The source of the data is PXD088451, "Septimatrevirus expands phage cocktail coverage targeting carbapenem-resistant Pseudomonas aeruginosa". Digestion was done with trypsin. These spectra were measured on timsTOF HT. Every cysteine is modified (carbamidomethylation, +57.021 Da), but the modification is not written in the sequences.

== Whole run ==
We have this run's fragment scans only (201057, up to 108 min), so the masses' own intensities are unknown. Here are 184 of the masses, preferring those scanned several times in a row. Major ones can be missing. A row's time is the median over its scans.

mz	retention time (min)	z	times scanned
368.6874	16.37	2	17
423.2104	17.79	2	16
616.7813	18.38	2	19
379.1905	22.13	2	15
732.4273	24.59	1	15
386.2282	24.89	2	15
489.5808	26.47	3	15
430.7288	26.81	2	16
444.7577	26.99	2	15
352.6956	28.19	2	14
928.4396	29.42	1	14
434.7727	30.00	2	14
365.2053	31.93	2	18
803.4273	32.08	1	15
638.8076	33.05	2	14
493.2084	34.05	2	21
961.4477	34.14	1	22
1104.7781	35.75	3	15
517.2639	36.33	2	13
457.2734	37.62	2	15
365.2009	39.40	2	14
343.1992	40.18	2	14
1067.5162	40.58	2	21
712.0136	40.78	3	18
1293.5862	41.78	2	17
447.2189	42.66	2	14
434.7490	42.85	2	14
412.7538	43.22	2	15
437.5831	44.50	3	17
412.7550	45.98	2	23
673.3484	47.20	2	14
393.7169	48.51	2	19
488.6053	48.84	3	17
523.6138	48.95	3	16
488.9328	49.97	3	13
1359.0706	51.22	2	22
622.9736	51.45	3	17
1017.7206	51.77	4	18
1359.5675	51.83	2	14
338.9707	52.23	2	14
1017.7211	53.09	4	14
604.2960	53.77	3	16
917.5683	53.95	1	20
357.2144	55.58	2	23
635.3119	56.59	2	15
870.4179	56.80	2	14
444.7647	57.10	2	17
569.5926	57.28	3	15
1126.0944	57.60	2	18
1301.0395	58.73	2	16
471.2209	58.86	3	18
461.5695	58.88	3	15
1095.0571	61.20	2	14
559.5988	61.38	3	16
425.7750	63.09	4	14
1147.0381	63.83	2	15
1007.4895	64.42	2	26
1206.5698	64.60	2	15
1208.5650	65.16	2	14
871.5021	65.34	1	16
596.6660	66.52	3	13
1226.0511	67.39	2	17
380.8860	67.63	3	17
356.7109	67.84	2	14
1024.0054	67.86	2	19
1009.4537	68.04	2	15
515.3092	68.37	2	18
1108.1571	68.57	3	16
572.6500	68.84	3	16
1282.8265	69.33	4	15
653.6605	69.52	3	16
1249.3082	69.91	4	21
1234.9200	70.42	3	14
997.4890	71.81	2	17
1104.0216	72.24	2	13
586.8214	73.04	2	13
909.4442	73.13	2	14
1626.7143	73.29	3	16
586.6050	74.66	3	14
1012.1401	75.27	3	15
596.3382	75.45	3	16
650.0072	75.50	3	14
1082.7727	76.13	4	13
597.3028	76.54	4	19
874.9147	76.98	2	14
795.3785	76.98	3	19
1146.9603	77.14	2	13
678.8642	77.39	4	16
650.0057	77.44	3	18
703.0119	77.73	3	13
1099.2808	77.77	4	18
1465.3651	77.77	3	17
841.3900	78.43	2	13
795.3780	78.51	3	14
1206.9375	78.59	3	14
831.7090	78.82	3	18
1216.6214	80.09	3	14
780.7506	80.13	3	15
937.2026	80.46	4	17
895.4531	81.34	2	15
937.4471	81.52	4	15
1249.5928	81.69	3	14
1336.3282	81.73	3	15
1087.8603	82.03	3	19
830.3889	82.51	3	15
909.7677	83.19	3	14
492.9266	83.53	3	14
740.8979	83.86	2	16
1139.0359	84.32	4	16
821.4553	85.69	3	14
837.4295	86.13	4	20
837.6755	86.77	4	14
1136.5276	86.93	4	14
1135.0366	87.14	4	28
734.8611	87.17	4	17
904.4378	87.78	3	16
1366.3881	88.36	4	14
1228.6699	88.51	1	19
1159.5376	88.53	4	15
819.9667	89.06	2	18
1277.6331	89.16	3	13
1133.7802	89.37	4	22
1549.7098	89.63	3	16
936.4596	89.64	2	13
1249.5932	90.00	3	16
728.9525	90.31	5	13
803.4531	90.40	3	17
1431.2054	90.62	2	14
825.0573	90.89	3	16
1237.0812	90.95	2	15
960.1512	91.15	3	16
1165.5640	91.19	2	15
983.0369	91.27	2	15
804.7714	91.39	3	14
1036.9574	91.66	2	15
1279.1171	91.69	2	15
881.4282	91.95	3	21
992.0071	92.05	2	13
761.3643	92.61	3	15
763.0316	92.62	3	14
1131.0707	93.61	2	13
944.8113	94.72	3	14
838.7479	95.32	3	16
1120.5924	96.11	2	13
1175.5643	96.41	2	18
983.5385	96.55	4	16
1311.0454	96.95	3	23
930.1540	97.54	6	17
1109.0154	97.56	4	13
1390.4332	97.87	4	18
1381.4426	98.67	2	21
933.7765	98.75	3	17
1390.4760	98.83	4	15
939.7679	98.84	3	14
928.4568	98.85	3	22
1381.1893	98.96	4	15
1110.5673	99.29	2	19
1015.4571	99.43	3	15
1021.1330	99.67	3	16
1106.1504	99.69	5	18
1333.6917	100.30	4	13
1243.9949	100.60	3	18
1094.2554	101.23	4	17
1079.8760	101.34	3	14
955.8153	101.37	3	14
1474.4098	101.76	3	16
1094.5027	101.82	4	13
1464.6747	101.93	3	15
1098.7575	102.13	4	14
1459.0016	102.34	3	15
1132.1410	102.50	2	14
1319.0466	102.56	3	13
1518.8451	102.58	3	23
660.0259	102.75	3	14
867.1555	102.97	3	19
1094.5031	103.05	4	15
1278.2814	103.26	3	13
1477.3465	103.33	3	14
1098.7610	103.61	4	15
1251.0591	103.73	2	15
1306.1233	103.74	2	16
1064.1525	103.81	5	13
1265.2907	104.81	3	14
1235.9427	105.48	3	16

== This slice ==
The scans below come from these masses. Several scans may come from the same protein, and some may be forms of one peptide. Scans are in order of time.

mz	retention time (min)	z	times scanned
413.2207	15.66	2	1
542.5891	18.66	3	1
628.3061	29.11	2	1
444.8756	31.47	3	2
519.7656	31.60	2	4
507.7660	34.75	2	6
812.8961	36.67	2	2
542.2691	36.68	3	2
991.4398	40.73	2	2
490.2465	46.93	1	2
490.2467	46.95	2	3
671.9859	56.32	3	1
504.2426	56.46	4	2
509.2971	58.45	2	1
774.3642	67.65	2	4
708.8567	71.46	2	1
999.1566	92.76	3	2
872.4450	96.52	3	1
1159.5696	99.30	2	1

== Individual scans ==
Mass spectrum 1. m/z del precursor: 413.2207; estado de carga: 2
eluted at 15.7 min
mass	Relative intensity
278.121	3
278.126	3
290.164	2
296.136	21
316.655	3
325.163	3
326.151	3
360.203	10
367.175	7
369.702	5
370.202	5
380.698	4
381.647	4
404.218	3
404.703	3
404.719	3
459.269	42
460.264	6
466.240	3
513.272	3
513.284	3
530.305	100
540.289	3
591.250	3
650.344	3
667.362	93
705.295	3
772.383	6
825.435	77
Matched peaks: 530.305 [y5], 667.362 [y6], 825.435 [p], 459.269 [y4], 296.136 [b3], 360.203 [y3], 367.175 [b4], 369.702 [y7^2+], 404.703 [p-NH3^2+], 278.126 [b3-H2O], 404.218 [p-H2O^2+], 466.240 [b5], 513.272 [y5-NH3], 650.344 [y6-NH3]
Peptide: SAHAVQGR
Match probability: 0.99

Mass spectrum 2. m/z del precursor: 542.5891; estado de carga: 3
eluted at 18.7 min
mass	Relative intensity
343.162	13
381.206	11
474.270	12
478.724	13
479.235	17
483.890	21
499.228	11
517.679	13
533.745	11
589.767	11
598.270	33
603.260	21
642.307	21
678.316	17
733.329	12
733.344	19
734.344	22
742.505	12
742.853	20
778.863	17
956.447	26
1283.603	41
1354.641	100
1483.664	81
Matched peaks: 1354.641 [y13], 1483.664 [y14], 1283.603 [y12], 598.270 [y11-NH3^2+], 956.447 [y9], 642.307 [y12^2+], 733.344 [y14-H2O^2+], 343.162 [b4], 478.724 [y9^2+], 474.270 [y5], 533.745 [y10-H2O^2+]
Peptide: AAEAAQQTDHEGQAAK
Match probability: 0.90

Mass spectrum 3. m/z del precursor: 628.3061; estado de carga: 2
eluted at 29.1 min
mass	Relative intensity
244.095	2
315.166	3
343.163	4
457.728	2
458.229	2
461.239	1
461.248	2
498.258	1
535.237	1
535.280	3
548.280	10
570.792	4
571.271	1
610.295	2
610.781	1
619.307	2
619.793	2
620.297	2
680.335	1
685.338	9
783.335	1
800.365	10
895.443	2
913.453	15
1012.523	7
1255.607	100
Matched peaks: 1255.607 [p], 913.453 [y8], 548.280 [y5], 800.365 [y7], 685.338 [y6], 1012.523 [y9], 570.792 [y11^2+], 343.163 [b4], 535.280 [y10^2+], 315.166 [a4], 619.307 [p-H2O^2+], 244.095 [b3], 620.297 [p-NH3^2+ M+1], 895.443 [y8-H2O], 461.248 [y4], 619.793 [p-NH3^2+], 571.271 [b6], 498.258 [y9-NH3^2+], 783.335 [y7-NH3]
Peptide: DAGVLDHSASQR
Match probability: 0.99

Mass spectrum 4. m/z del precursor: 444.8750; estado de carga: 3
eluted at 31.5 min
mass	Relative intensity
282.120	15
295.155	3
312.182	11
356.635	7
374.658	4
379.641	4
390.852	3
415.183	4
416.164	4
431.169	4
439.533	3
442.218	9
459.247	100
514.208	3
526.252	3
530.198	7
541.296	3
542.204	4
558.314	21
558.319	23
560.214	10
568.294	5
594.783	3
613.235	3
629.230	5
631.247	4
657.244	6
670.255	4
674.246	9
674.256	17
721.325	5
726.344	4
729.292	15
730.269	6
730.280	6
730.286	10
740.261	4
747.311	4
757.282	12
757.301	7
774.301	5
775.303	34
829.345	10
Matched peaks: 459.247 [y3], 775.303 [b7], 558.314 [y4], 674.256 [b6], 282.120 [b3], 312.182 [y2], 560.214 [b5], 442.218 [y3-NH3], 530.198 [int HYDN], 379.641 [b7-NH3^2+], 542.204 [b5-H2O], 747.311 [a7], 295.155 [y2-NH3], 594.783 [y9^2+], 526.252 [y8^2+], 541.296 [y4-NH3]
Peptide: SGHYDNTVFHR
Match probability: 0.99

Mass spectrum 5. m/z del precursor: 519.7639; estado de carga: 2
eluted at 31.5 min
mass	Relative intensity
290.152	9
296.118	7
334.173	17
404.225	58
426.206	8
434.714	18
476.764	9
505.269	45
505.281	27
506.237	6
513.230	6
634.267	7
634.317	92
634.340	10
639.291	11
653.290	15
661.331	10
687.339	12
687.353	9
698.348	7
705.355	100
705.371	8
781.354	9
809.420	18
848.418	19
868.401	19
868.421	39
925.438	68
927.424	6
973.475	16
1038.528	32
Matched peaks: 705.355 [y7], 634.317 [y6], 925.438 [y9], 404.225 [y4], 505.269 [y5], 868.421 [y8], 1038.528 [p], 434.714 [y8^2+], 334.173 [b3], 687.339 [y7-H2O], 426.206 [y8-NH3^2+]
Peptide: LGYAETGTAR
Match probability: 0.99

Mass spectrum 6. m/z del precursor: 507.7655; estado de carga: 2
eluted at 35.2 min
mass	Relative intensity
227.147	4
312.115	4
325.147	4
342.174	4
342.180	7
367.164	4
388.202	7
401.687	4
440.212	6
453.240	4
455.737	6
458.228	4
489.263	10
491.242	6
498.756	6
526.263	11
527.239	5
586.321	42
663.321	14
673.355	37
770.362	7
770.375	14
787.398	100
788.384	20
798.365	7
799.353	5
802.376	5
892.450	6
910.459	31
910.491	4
Matched peaks: 787.398 [y7], 586.321 [y5], 673.355 [y6], 526.263 [b5], 342.180 [b3], 498.756 [p-H2O^2+]
Peptide: NLNSPNLDK
Match probability: 0.99

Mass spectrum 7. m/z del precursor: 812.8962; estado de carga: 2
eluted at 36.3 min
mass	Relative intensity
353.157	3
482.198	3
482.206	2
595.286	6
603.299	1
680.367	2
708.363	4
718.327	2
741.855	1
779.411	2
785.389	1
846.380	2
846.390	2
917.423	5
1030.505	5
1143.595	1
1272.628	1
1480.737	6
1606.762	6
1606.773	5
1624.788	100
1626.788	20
Matched peaks: 1624.788 [p], 1480.737 [y13], 595.286 [b6], 1030.505 [y9], 917.423 [y8], 708.363 [b7], 482.198 [b5], 353.157 [b4], 779.411 [b8], 718.327 [y6], 846.390 [y7], 1143.595 [y10], 1272.628 [y11], 603.299 [y5]
Peptide: GSHAELLAQN(+0.98)GHYAR
Match probability: 0.98

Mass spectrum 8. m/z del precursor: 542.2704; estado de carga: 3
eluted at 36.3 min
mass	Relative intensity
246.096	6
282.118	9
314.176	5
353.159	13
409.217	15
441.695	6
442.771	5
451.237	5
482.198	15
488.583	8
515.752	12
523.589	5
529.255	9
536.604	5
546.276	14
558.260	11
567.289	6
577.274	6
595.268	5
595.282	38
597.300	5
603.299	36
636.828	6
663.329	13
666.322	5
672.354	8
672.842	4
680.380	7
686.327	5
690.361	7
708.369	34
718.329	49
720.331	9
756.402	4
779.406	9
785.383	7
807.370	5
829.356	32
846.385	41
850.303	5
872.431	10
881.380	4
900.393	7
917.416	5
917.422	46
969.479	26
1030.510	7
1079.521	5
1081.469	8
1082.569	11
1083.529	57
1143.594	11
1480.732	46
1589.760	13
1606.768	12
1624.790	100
The same neutral mass as scan 7, in a different charge state and at about the same time. Shared peaks include that scan's b8, y5, y6, y7, y8, y9, y10 and y13.
Matched peaks: 1624.790 [p], 718.329 [y6], 1480.732 [y13], 917.422 [y8], 846.385 [y7], 595.282 [b6], 603.299 [y5], 708.369 [b7], 829.356 [y7-NH3], 409.217 [y3], 482.198 [b5], 546.276 [y4], 663.329 [y12-H2O^2+], 353.159 [b4], 515.752 [y9^2+], 1143.594 [y10], 779.406 [b8], 529.255 [y4-NH3], 282.118 [b3], 900.393 [y8-NH3], 690.361 [b7-H2O], 1030.510 [y9], 636.828 [y11^2+], 567.289 [a6], 577.274 [b6-H2O], 1079.521 [b11]
Peptide: GSHAELLAQN(+0.98)GHYAR
Match probability: 0.99

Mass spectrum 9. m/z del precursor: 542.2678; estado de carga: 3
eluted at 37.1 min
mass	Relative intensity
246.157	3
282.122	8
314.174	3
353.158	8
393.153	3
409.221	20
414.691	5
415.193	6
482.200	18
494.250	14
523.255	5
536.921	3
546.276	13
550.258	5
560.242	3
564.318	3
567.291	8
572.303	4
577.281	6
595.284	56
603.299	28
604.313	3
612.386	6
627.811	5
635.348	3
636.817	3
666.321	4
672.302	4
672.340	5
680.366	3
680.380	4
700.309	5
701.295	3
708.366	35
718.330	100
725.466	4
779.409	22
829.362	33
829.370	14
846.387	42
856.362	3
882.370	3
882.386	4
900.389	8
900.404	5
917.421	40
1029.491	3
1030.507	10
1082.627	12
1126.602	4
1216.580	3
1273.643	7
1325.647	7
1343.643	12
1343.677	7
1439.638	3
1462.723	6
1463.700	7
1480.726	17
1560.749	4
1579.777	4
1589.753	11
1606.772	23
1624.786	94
Same neutral mass as scan 7, at another charge. The peaks in common include that scan's b7, b8, y5, y6, y7, y8, y9 and y13.
Matched peaks: 718.330 [y6], 1624.786 [p], 595.284 [b6], 846.387 [y7], 917.421 [y8], 708.366 [b7], 829.362 [y7-NH3], 603.299 [y5], 779.409 [b8], 409.221 [y3], 482.200 [b5], 1480.726 [y13], 494.250 [y13^3+], 546.276 [y4], 1030.507 [y9], 353.158 [b4], 567.291 [a6], 282.122 [b3], 900.389 [y8-NH3], 1343.677 [y12], 1463.700 [y13-NH3], 1325.647 [y12-H2O], 1462.723 [y13-H2O], 577.281 [b6-H2O], 627.811 [y11-H2O^2+], 672.340 [y12^2+], 572.303 [y10^2+], 636.817 [y11^2+], 701.295 [y6-NH3], 246.157 [y2], 314.174 [int AEL], 1216.580 [b12]
Peptide: GSHAELLAQN(+0.98)GHYAR
Match probability: 0.99

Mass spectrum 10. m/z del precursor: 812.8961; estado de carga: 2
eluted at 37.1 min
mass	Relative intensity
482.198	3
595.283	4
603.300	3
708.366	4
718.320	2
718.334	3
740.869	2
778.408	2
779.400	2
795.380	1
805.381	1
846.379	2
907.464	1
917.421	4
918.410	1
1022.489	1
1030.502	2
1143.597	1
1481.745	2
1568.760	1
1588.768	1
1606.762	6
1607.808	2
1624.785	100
Same precursor as scan 7. Shared peaks include that scan's b7, b8, y5, y6, y7, y8, y9 and y10.
Matched peaks: 1624.785 [p], 917.421 [y8], 595.283 [b6], 708.366 [b7], 482.198 [b5], 603.300 [y5], 718.320 [y6], 1030.502 [y9], 740.869 [y13^2+], 779.400 [b8], 846.379 [y7], 1022.489 [b10], 907.464 [b9], 1143.597 [y10]
Peptide: GSHAELLAQN(+0.98)GHYAR
Match probability: 0.99

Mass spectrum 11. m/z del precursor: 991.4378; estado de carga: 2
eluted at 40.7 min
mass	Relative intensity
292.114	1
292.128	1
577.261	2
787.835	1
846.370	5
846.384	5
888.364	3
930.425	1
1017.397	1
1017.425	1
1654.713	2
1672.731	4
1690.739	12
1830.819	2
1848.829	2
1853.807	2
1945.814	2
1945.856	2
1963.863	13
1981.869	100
Matched peaks: 1981.869 [p], 1690.739 [b16], 1672.731 [b16-H2O], 888.364 [y9], 1830.819 [b18-H2O], 1848.829 [b18], 1853.807 [y18], 577.261 [b5], 292.128 [b2], 787.835 [b15-NH3^2+], 1017.425 [y10], 292.114 [y3]
Peptide: QYPSTSTTVEGHTDSVGTD
Match probability: 0.90

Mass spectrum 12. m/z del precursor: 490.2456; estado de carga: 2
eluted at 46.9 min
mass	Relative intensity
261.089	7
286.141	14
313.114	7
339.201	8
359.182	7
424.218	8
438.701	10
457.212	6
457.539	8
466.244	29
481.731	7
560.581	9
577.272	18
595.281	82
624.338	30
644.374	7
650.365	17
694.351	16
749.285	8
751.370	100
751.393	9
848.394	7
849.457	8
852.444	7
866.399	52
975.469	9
Matched peaks: 751.370 [y7], 595.281 [y5], 866.399 [y8], 466.244 [y4], 577.272 [y5-H2O], 694.351 [y6], 286.141 [b3], 481.731 [p-NH3^2+], 848.394 [y8-H2O]
Peptide: LDGVESFGR
Match probability: 0.99

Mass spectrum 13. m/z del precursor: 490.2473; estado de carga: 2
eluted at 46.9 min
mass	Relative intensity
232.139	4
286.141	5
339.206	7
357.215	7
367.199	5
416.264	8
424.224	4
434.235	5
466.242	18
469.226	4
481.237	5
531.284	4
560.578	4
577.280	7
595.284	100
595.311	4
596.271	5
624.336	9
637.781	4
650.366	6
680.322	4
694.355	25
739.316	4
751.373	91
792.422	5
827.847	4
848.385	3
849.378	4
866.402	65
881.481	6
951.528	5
Same precursor as scan 12 and at about the same time. Recurring here: scan 12's b3, y4, y5, y6, y7 and y8.
Matched peaks: 595.284 [y5], 751.373 [y7], 866.402 [y8], 694.355 [y6], 466.242 [y4], 577.280 [y5-H2O], 481.237 [p-H2O^2+], 286.141 [b3], 367.199 [b4-H2O], 232.139 [y2], 849.378 [y8-NH3], 848.385 [y8-H2O]
Peptide: LDGVESFGR
Match probability: 0.99

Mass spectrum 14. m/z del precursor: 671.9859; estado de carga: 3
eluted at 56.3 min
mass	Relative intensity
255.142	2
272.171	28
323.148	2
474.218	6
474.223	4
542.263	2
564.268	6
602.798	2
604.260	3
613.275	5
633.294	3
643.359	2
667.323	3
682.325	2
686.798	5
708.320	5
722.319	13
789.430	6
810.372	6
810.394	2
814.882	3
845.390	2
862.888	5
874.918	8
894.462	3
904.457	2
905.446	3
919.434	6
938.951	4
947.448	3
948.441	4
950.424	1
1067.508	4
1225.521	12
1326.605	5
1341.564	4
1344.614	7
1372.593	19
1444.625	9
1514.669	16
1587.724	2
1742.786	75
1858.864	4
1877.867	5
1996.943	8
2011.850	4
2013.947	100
Matched peaks: 2013.947 [p], 1742.786 [b16], 272.171 [y2], 1372.593 [b12], 1514.669 [b14], 722.319 [b13^2+], 1225.521 [b11], 874.918 [y16^2+], 919.434 [a9], 810.372 [b8], 474.218 [b9^2+], 789.430 [y7], 613.275 [b11^2+], 862.888 [b16-H2O^2+], 686.798 [b12^2+], 1858.864 [y17-H2O], 1067.508 [y9], 938.951 [y17^2+], 947.448 [b9], 604.260 [b11-H2O^2+], 904.457 [y8], 602.798 [y10^2+], 323.148 [b3], 255.142 [y2-NH3]
Peptide: HQGIETSGHYDFAALDPR
Match probability: 0.99

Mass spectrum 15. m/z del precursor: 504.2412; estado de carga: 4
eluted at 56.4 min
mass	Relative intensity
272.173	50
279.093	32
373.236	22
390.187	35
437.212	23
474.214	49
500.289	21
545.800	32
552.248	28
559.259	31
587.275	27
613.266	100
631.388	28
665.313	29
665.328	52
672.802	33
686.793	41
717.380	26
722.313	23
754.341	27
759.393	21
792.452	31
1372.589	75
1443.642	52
The same neutral mass as scan 14, at another charge and at about the same time. Shared peaks include that scan's b9^2+, b11^2+, b12, b12^2+, b13^2+ and y2.
Matched peaks: 613.266 [b11^2+], 1372.589 [b12], 1443.642 [b13], 272.173 [y2], 474.214 [b9^2+], 686.793 [b12^2+], 722.313 [b13^2+], 500.289 [y4]
Peptide: HQGIETSGHYDFAALDPR
Match probability: 0.90

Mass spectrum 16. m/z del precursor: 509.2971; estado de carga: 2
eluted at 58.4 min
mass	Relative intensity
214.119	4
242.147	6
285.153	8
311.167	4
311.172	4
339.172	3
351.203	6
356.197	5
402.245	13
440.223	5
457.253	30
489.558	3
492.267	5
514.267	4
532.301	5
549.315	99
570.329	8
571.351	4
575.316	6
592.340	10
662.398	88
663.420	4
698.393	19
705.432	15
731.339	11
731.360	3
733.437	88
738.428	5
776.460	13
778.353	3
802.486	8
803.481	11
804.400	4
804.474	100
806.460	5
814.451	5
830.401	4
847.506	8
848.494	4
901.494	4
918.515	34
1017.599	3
Matched peaks: 804.474 [y7], 549.315 [y4], 733.437 [y6], 662.398 [y5], 918.515 [y8], 402.245 [y3], 285.153 [b3], 356.197 [b4], 214.119 [b2], 901.494 [y8-NH3], 339.172 [b4-NH3]
Peptide: VNAAIFQVR
Match probability: 0.99

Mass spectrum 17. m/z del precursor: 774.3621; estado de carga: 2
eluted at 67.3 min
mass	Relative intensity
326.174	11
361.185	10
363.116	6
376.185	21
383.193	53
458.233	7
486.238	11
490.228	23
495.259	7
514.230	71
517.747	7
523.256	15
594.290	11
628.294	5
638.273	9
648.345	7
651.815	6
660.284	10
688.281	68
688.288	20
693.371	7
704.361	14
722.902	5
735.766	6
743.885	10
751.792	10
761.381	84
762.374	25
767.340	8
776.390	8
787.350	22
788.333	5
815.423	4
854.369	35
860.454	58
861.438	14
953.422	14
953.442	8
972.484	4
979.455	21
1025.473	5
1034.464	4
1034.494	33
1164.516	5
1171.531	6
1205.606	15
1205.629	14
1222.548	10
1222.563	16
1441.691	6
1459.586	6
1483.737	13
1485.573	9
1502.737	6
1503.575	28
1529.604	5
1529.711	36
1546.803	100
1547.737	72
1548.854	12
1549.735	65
Matched peaks: 854.369 [y7], 762.374 [b7-H2O], 376.185 [b3], 523.256 [b4], 594.290 [b5], 767.340 [y6], 953.442 [y8], 495.259 [a4], 693.371 [b6], 1171.531 [y10]
Peptide: FVEFAVSQDSDFR via the M+1 peak
Match probability: 0.60
Other possibilities: something else (prob. 0.40)

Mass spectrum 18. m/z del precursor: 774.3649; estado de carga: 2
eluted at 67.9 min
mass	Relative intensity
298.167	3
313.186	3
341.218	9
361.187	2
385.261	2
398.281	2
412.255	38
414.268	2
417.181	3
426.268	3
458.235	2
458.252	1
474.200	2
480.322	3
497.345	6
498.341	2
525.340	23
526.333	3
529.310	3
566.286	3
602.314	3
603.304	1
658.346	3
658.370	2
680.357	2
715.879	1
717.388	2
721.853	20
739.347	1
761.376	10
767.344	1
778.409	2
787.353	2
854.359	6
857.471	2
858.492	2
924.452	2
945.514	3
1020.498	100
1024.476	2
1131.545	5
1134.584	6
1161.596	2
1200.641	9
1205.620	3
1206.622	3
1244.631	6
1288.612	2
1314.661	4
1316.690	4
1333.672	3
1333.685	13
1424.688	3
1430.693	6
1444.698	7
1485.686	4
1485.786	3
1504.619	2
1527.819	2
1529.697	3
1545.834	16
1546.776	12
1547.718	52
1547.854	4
Matched peaks: 854.359 [y7], 1024.476 [y9], 767.344 [y6]
Peptide: FVEFAVSQDSDFR via the M+1 peak
Match probability: 0.45
Other possibilities: something else (prob. 0.55)

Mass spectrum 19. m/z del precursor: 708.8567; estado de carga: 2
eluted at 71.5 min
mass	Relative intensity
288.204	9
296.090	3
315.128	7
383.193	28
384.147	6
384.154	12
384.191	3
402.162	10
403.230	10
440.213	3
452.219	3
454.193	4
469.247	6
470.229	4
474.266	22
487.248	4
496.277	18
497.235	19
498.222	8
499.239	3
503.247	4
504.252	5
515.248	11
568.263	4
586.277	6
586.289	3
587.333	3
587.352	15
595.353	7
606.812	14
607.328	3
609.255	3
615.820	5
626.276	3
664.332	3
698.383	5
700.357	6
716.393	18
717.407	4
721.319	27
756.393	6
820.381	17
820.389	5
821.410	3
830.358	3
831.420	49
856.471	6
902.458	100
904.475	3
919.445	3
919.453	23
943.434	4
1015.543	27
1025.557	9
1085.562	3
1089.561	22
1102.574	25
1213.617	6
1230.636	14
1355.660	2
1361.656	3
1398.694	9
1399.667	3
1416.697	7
Matched peaks: 902.458 [y8], 831.420 [y7], 1015.543 [y9], 1102.574 [y10], 474.266 [y4], 497.235 [b5-H2O], 716.393 [y6], 587.352 [y5], 606.812 [y11-H2O^2+], 1230.636 [y11], 384.154 [b4-H2O], 515.248 [b5], 402.162 [b4], 403.230 [y3], 288.204 [y2], 498.222 [b5-NH3], 315.128 [b3], 1416.697 [p], 1213.617 [y11-NH3], 586.277 [b6], 615.820 [y11^2+], 698.383 [y6-H2O], 487.248 [a5], 943.434 [b9], 830.358 [b8], 664.332 [y12-H2O^2+]
Peptide: ADQSLADEIADLR
Match probability: 0.99

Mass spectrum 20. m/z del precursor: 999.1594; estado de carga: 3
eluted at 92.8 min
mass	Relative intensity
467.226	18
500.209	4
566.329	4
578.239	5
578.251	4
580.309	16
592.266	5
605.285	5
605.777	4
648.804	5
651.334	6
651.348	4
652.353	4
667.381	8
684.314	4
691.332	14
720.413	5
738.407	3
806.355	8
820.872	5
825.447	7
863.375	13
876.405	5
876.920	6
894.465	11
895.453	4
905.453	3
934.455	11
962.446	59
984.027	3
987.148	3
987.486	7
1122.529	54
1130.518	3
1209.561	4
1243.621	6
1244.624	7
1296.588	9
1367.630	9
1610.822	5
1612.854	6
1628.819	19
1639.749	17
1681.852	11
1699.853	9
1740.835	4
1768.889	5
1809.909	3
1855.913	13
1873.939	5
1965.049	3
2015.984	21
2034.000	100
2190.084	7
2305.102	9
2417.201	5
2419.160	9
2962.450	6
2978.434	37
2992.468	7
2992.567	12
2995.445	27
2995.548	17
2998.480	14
Matched peaks: 2034.000 [y19], 962.446 [b9], 1122.529 [y9], 2995.445 [p], 2015.984 [y19-H2O], 1628.819 [b16], 467.226 [y3], 1639.749 [y15], 580.309 [y4], 691.332 [b6], 863.375 [b8], 1855.913 [b19-H2O], 1681.852 [b17-H2O], 934.455 [a9], 1699.853 [b17], 1296.588 [y11], 2305.102 [y22], 1367.630 [y12], 806.355 [b7], 1244.624 [b12 M+1], 2190.084 [y21], 876.920 [y16^2+], 1243.621 [b12], 605.285 [y10^2+], 1610.822 [b16-H2O], 648.804 [y11^2+], 1768.889 [b18-H2O], 1873.939 [b19], 684.314 [y12^2+], 566.329 [int PALLGN], 1209.561 [y10], 651.348 [y5], 578.251 [b5]
Peptide: VDSFELDGVPALLGNTASSPQDMAIYER
Match probability: 0.99

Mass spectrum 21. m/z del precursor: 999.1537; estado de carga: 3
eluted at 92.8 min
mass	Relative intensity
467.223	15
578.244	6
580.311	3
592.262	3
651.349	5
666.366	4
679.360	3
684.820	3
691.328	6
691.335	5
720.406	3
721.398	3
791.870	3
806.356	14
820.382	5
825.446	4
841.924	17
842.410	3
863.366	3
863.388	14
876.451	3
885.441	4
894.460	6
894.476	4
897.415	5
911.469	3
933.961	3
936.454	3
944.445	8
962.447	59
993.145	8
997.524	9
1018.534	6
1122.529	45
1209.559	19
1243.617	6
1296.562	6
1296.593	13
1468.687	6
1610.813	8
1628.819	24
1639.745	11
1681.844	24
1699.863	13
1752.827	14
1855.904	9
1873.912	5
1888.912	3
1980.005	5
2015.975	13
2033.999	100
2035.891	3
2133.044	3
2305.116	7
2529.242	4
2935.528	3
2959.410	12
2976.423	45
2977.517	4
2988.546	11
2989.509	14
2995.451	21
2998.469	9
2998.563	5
The same precursor as scan 20 and at about the same time. Recurring here: scan 20's y4, y5, y9, y10, y11, y15, y19 and y22.
Matched peaks: 2033.999 [y19], 962.447 [b9], 1122.529 [y9], 1681.844 [b17-H2O], 1628.819 [b16], 2995.451 [p], 1209.559 [y10], 467.223 [y3], 1752.827 [y16], 806.356 [b7], 863.388 [b8], 2015.975 [y19-H2O], 1699.863 [b17], 1296.593 [y11], 1639.745 [y15], 1855.904 [b19-H2O], 993.145 [p-H2O^3+], 944.445 [b9-H2O], 1610.813 [b16-H2O], 2305.116 [y22], 691.328 [b6], 1468.687 [y13], 1243.617 [b12], 578.244 [b5], 651.349 [y5], 1873.912 [b19], 897.415 [y7], 820.382 [y15^2+], 2529.242 [b25], 580.311 [y4], 2133.044 [y20], 791.870 [y14^2+]
Peptide: VDSFELDGVPALLGNTASSPQDMAIYER
Match probability: 0.99

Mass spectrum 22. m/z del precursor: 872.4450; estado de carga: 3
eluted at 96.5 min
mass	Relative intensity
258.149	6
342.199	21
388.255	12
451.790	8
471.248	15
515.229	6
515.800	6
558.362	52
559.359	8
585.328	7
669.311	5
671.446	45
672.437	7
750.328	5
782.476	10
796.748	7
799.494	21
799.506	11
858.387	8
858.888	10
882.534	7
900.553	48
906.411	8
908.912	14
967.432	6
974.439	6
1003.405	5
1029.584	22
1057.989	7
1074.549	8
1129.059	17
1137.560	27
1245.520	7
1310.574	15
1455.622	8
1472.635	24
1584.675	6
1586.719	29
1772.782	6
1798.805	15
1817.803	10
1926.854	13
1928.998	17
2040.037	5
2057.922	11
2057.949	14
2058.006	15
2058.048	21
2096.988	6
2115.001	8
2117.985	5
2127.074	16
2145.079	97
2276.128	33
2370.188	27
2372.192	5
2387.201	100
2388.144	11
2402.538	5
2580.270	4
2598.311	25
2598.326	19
Matched peaks: 2387.201 [y20], 2145.079 [y18], 558.362 [y5], 900.553 [y8], 671.446 [y6], 1586.719 [b13], 1137.560 [y19^2+], 2370.188 [y20-NH3], 1029.584 [y9], 342.199 [b3], 2058.048 [y17], 1928.998 [y16], 1129.059 [y19-NH3^2+], 2127.074 [y18-H2O], 471.248 [b4], 1798.805 [b15-H2O], 1310.574 [b11], 2057.949 [b17], 908.912 [b15^2+], 1926.854 [b16-H2O], 388.255 [y3], 799.506 [y7], 858.888 [b14^2+ M+1], 782.476 [y7-NH3], 1455.622 [b12-H2O], 2115.001 [b18], 858.387 [b14^2+], 1057.989 [b18^2+], 882.534 [y8-H2O], 258.149 [y2-NH3], 2096.988 [b18-H2O], 669.311 [b6-H2O], 2040.037 [y17-H2O]
Peptide: DILESEEEHIDYLETQLGLIQK
Match probability: 0.99

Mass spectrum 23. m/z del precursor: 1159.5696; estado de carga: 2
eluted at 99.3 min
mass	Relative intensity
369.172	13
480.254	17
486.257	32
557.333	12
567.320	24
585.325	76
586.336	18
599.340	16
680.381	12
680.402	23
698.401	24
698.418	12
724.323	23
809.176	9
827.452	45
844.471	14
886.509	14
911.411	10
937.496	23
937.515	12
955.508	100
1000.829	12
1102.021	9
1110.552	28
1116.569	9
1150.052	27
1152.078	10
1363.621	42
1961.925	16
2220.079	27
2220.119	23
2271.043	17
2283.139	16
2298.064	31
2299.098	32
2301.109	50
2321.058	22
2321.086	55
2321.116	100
Matched peaks: 955.508 [b9], 585.325 [b6], 827.452 [b8], 1363.621 [y11], 486.257 [b5], 698.401 [b7], 567.320 [b6-H2O], 724.323 [y6], 680.402 [b7-H2O], 937.496 [b9-H2O], 480.254 [y4], 1961.925 [y16]
Peptide: VSVAEVIEQPLNEWDEFTGR
Match probability: 0.90

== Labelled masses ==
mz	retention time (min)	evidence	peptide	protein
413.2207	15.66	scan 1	SAHAVQGR	-
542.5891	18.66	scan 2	AAEAAQQTDHEGQAAK	-
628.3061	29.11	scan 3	DAGVLDHSASQR	-
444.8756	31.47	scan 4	SGHYDNTVFHR	-
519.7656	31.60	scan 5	LGYAETGTAR	-
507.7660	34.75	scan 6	NLNSPNLDK	-
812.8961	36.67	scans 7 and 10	GSHAELLAQN(+0.98)GHYAR	-
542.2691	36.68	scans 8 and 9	GSHAELLAQN(+0.98)GHYAR	-
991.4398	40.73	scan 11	QYPSTSTTVEGHTDSVGTD	-
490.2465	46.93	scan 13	LDGVESFGR	-
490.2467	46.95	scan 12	LDGVESFGR	-
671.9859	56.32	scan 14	HQGIETSGHYDFAALDPR	-
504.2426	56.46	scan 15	HQGIETSGHYDFAALDPR	-
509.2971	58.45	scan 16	VNAAIFQVR	-
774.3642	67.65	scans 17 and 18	FVEFAVSQDSDFR via the M+1 peak (uncertain)	Uncharacterized protein (A0A6M4B7H5), if the peptide is right
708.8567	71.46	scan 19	ADQSLADEIADLR	-
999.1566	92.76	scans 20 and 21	VDSFELDGVPALLGNTASSPQDMAIYER	-
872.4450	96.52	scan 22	DILESEEEHIDYLETQLGLIQK	-
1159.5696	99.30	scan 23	VSVAEVIEQPLNEWDEFTGR	-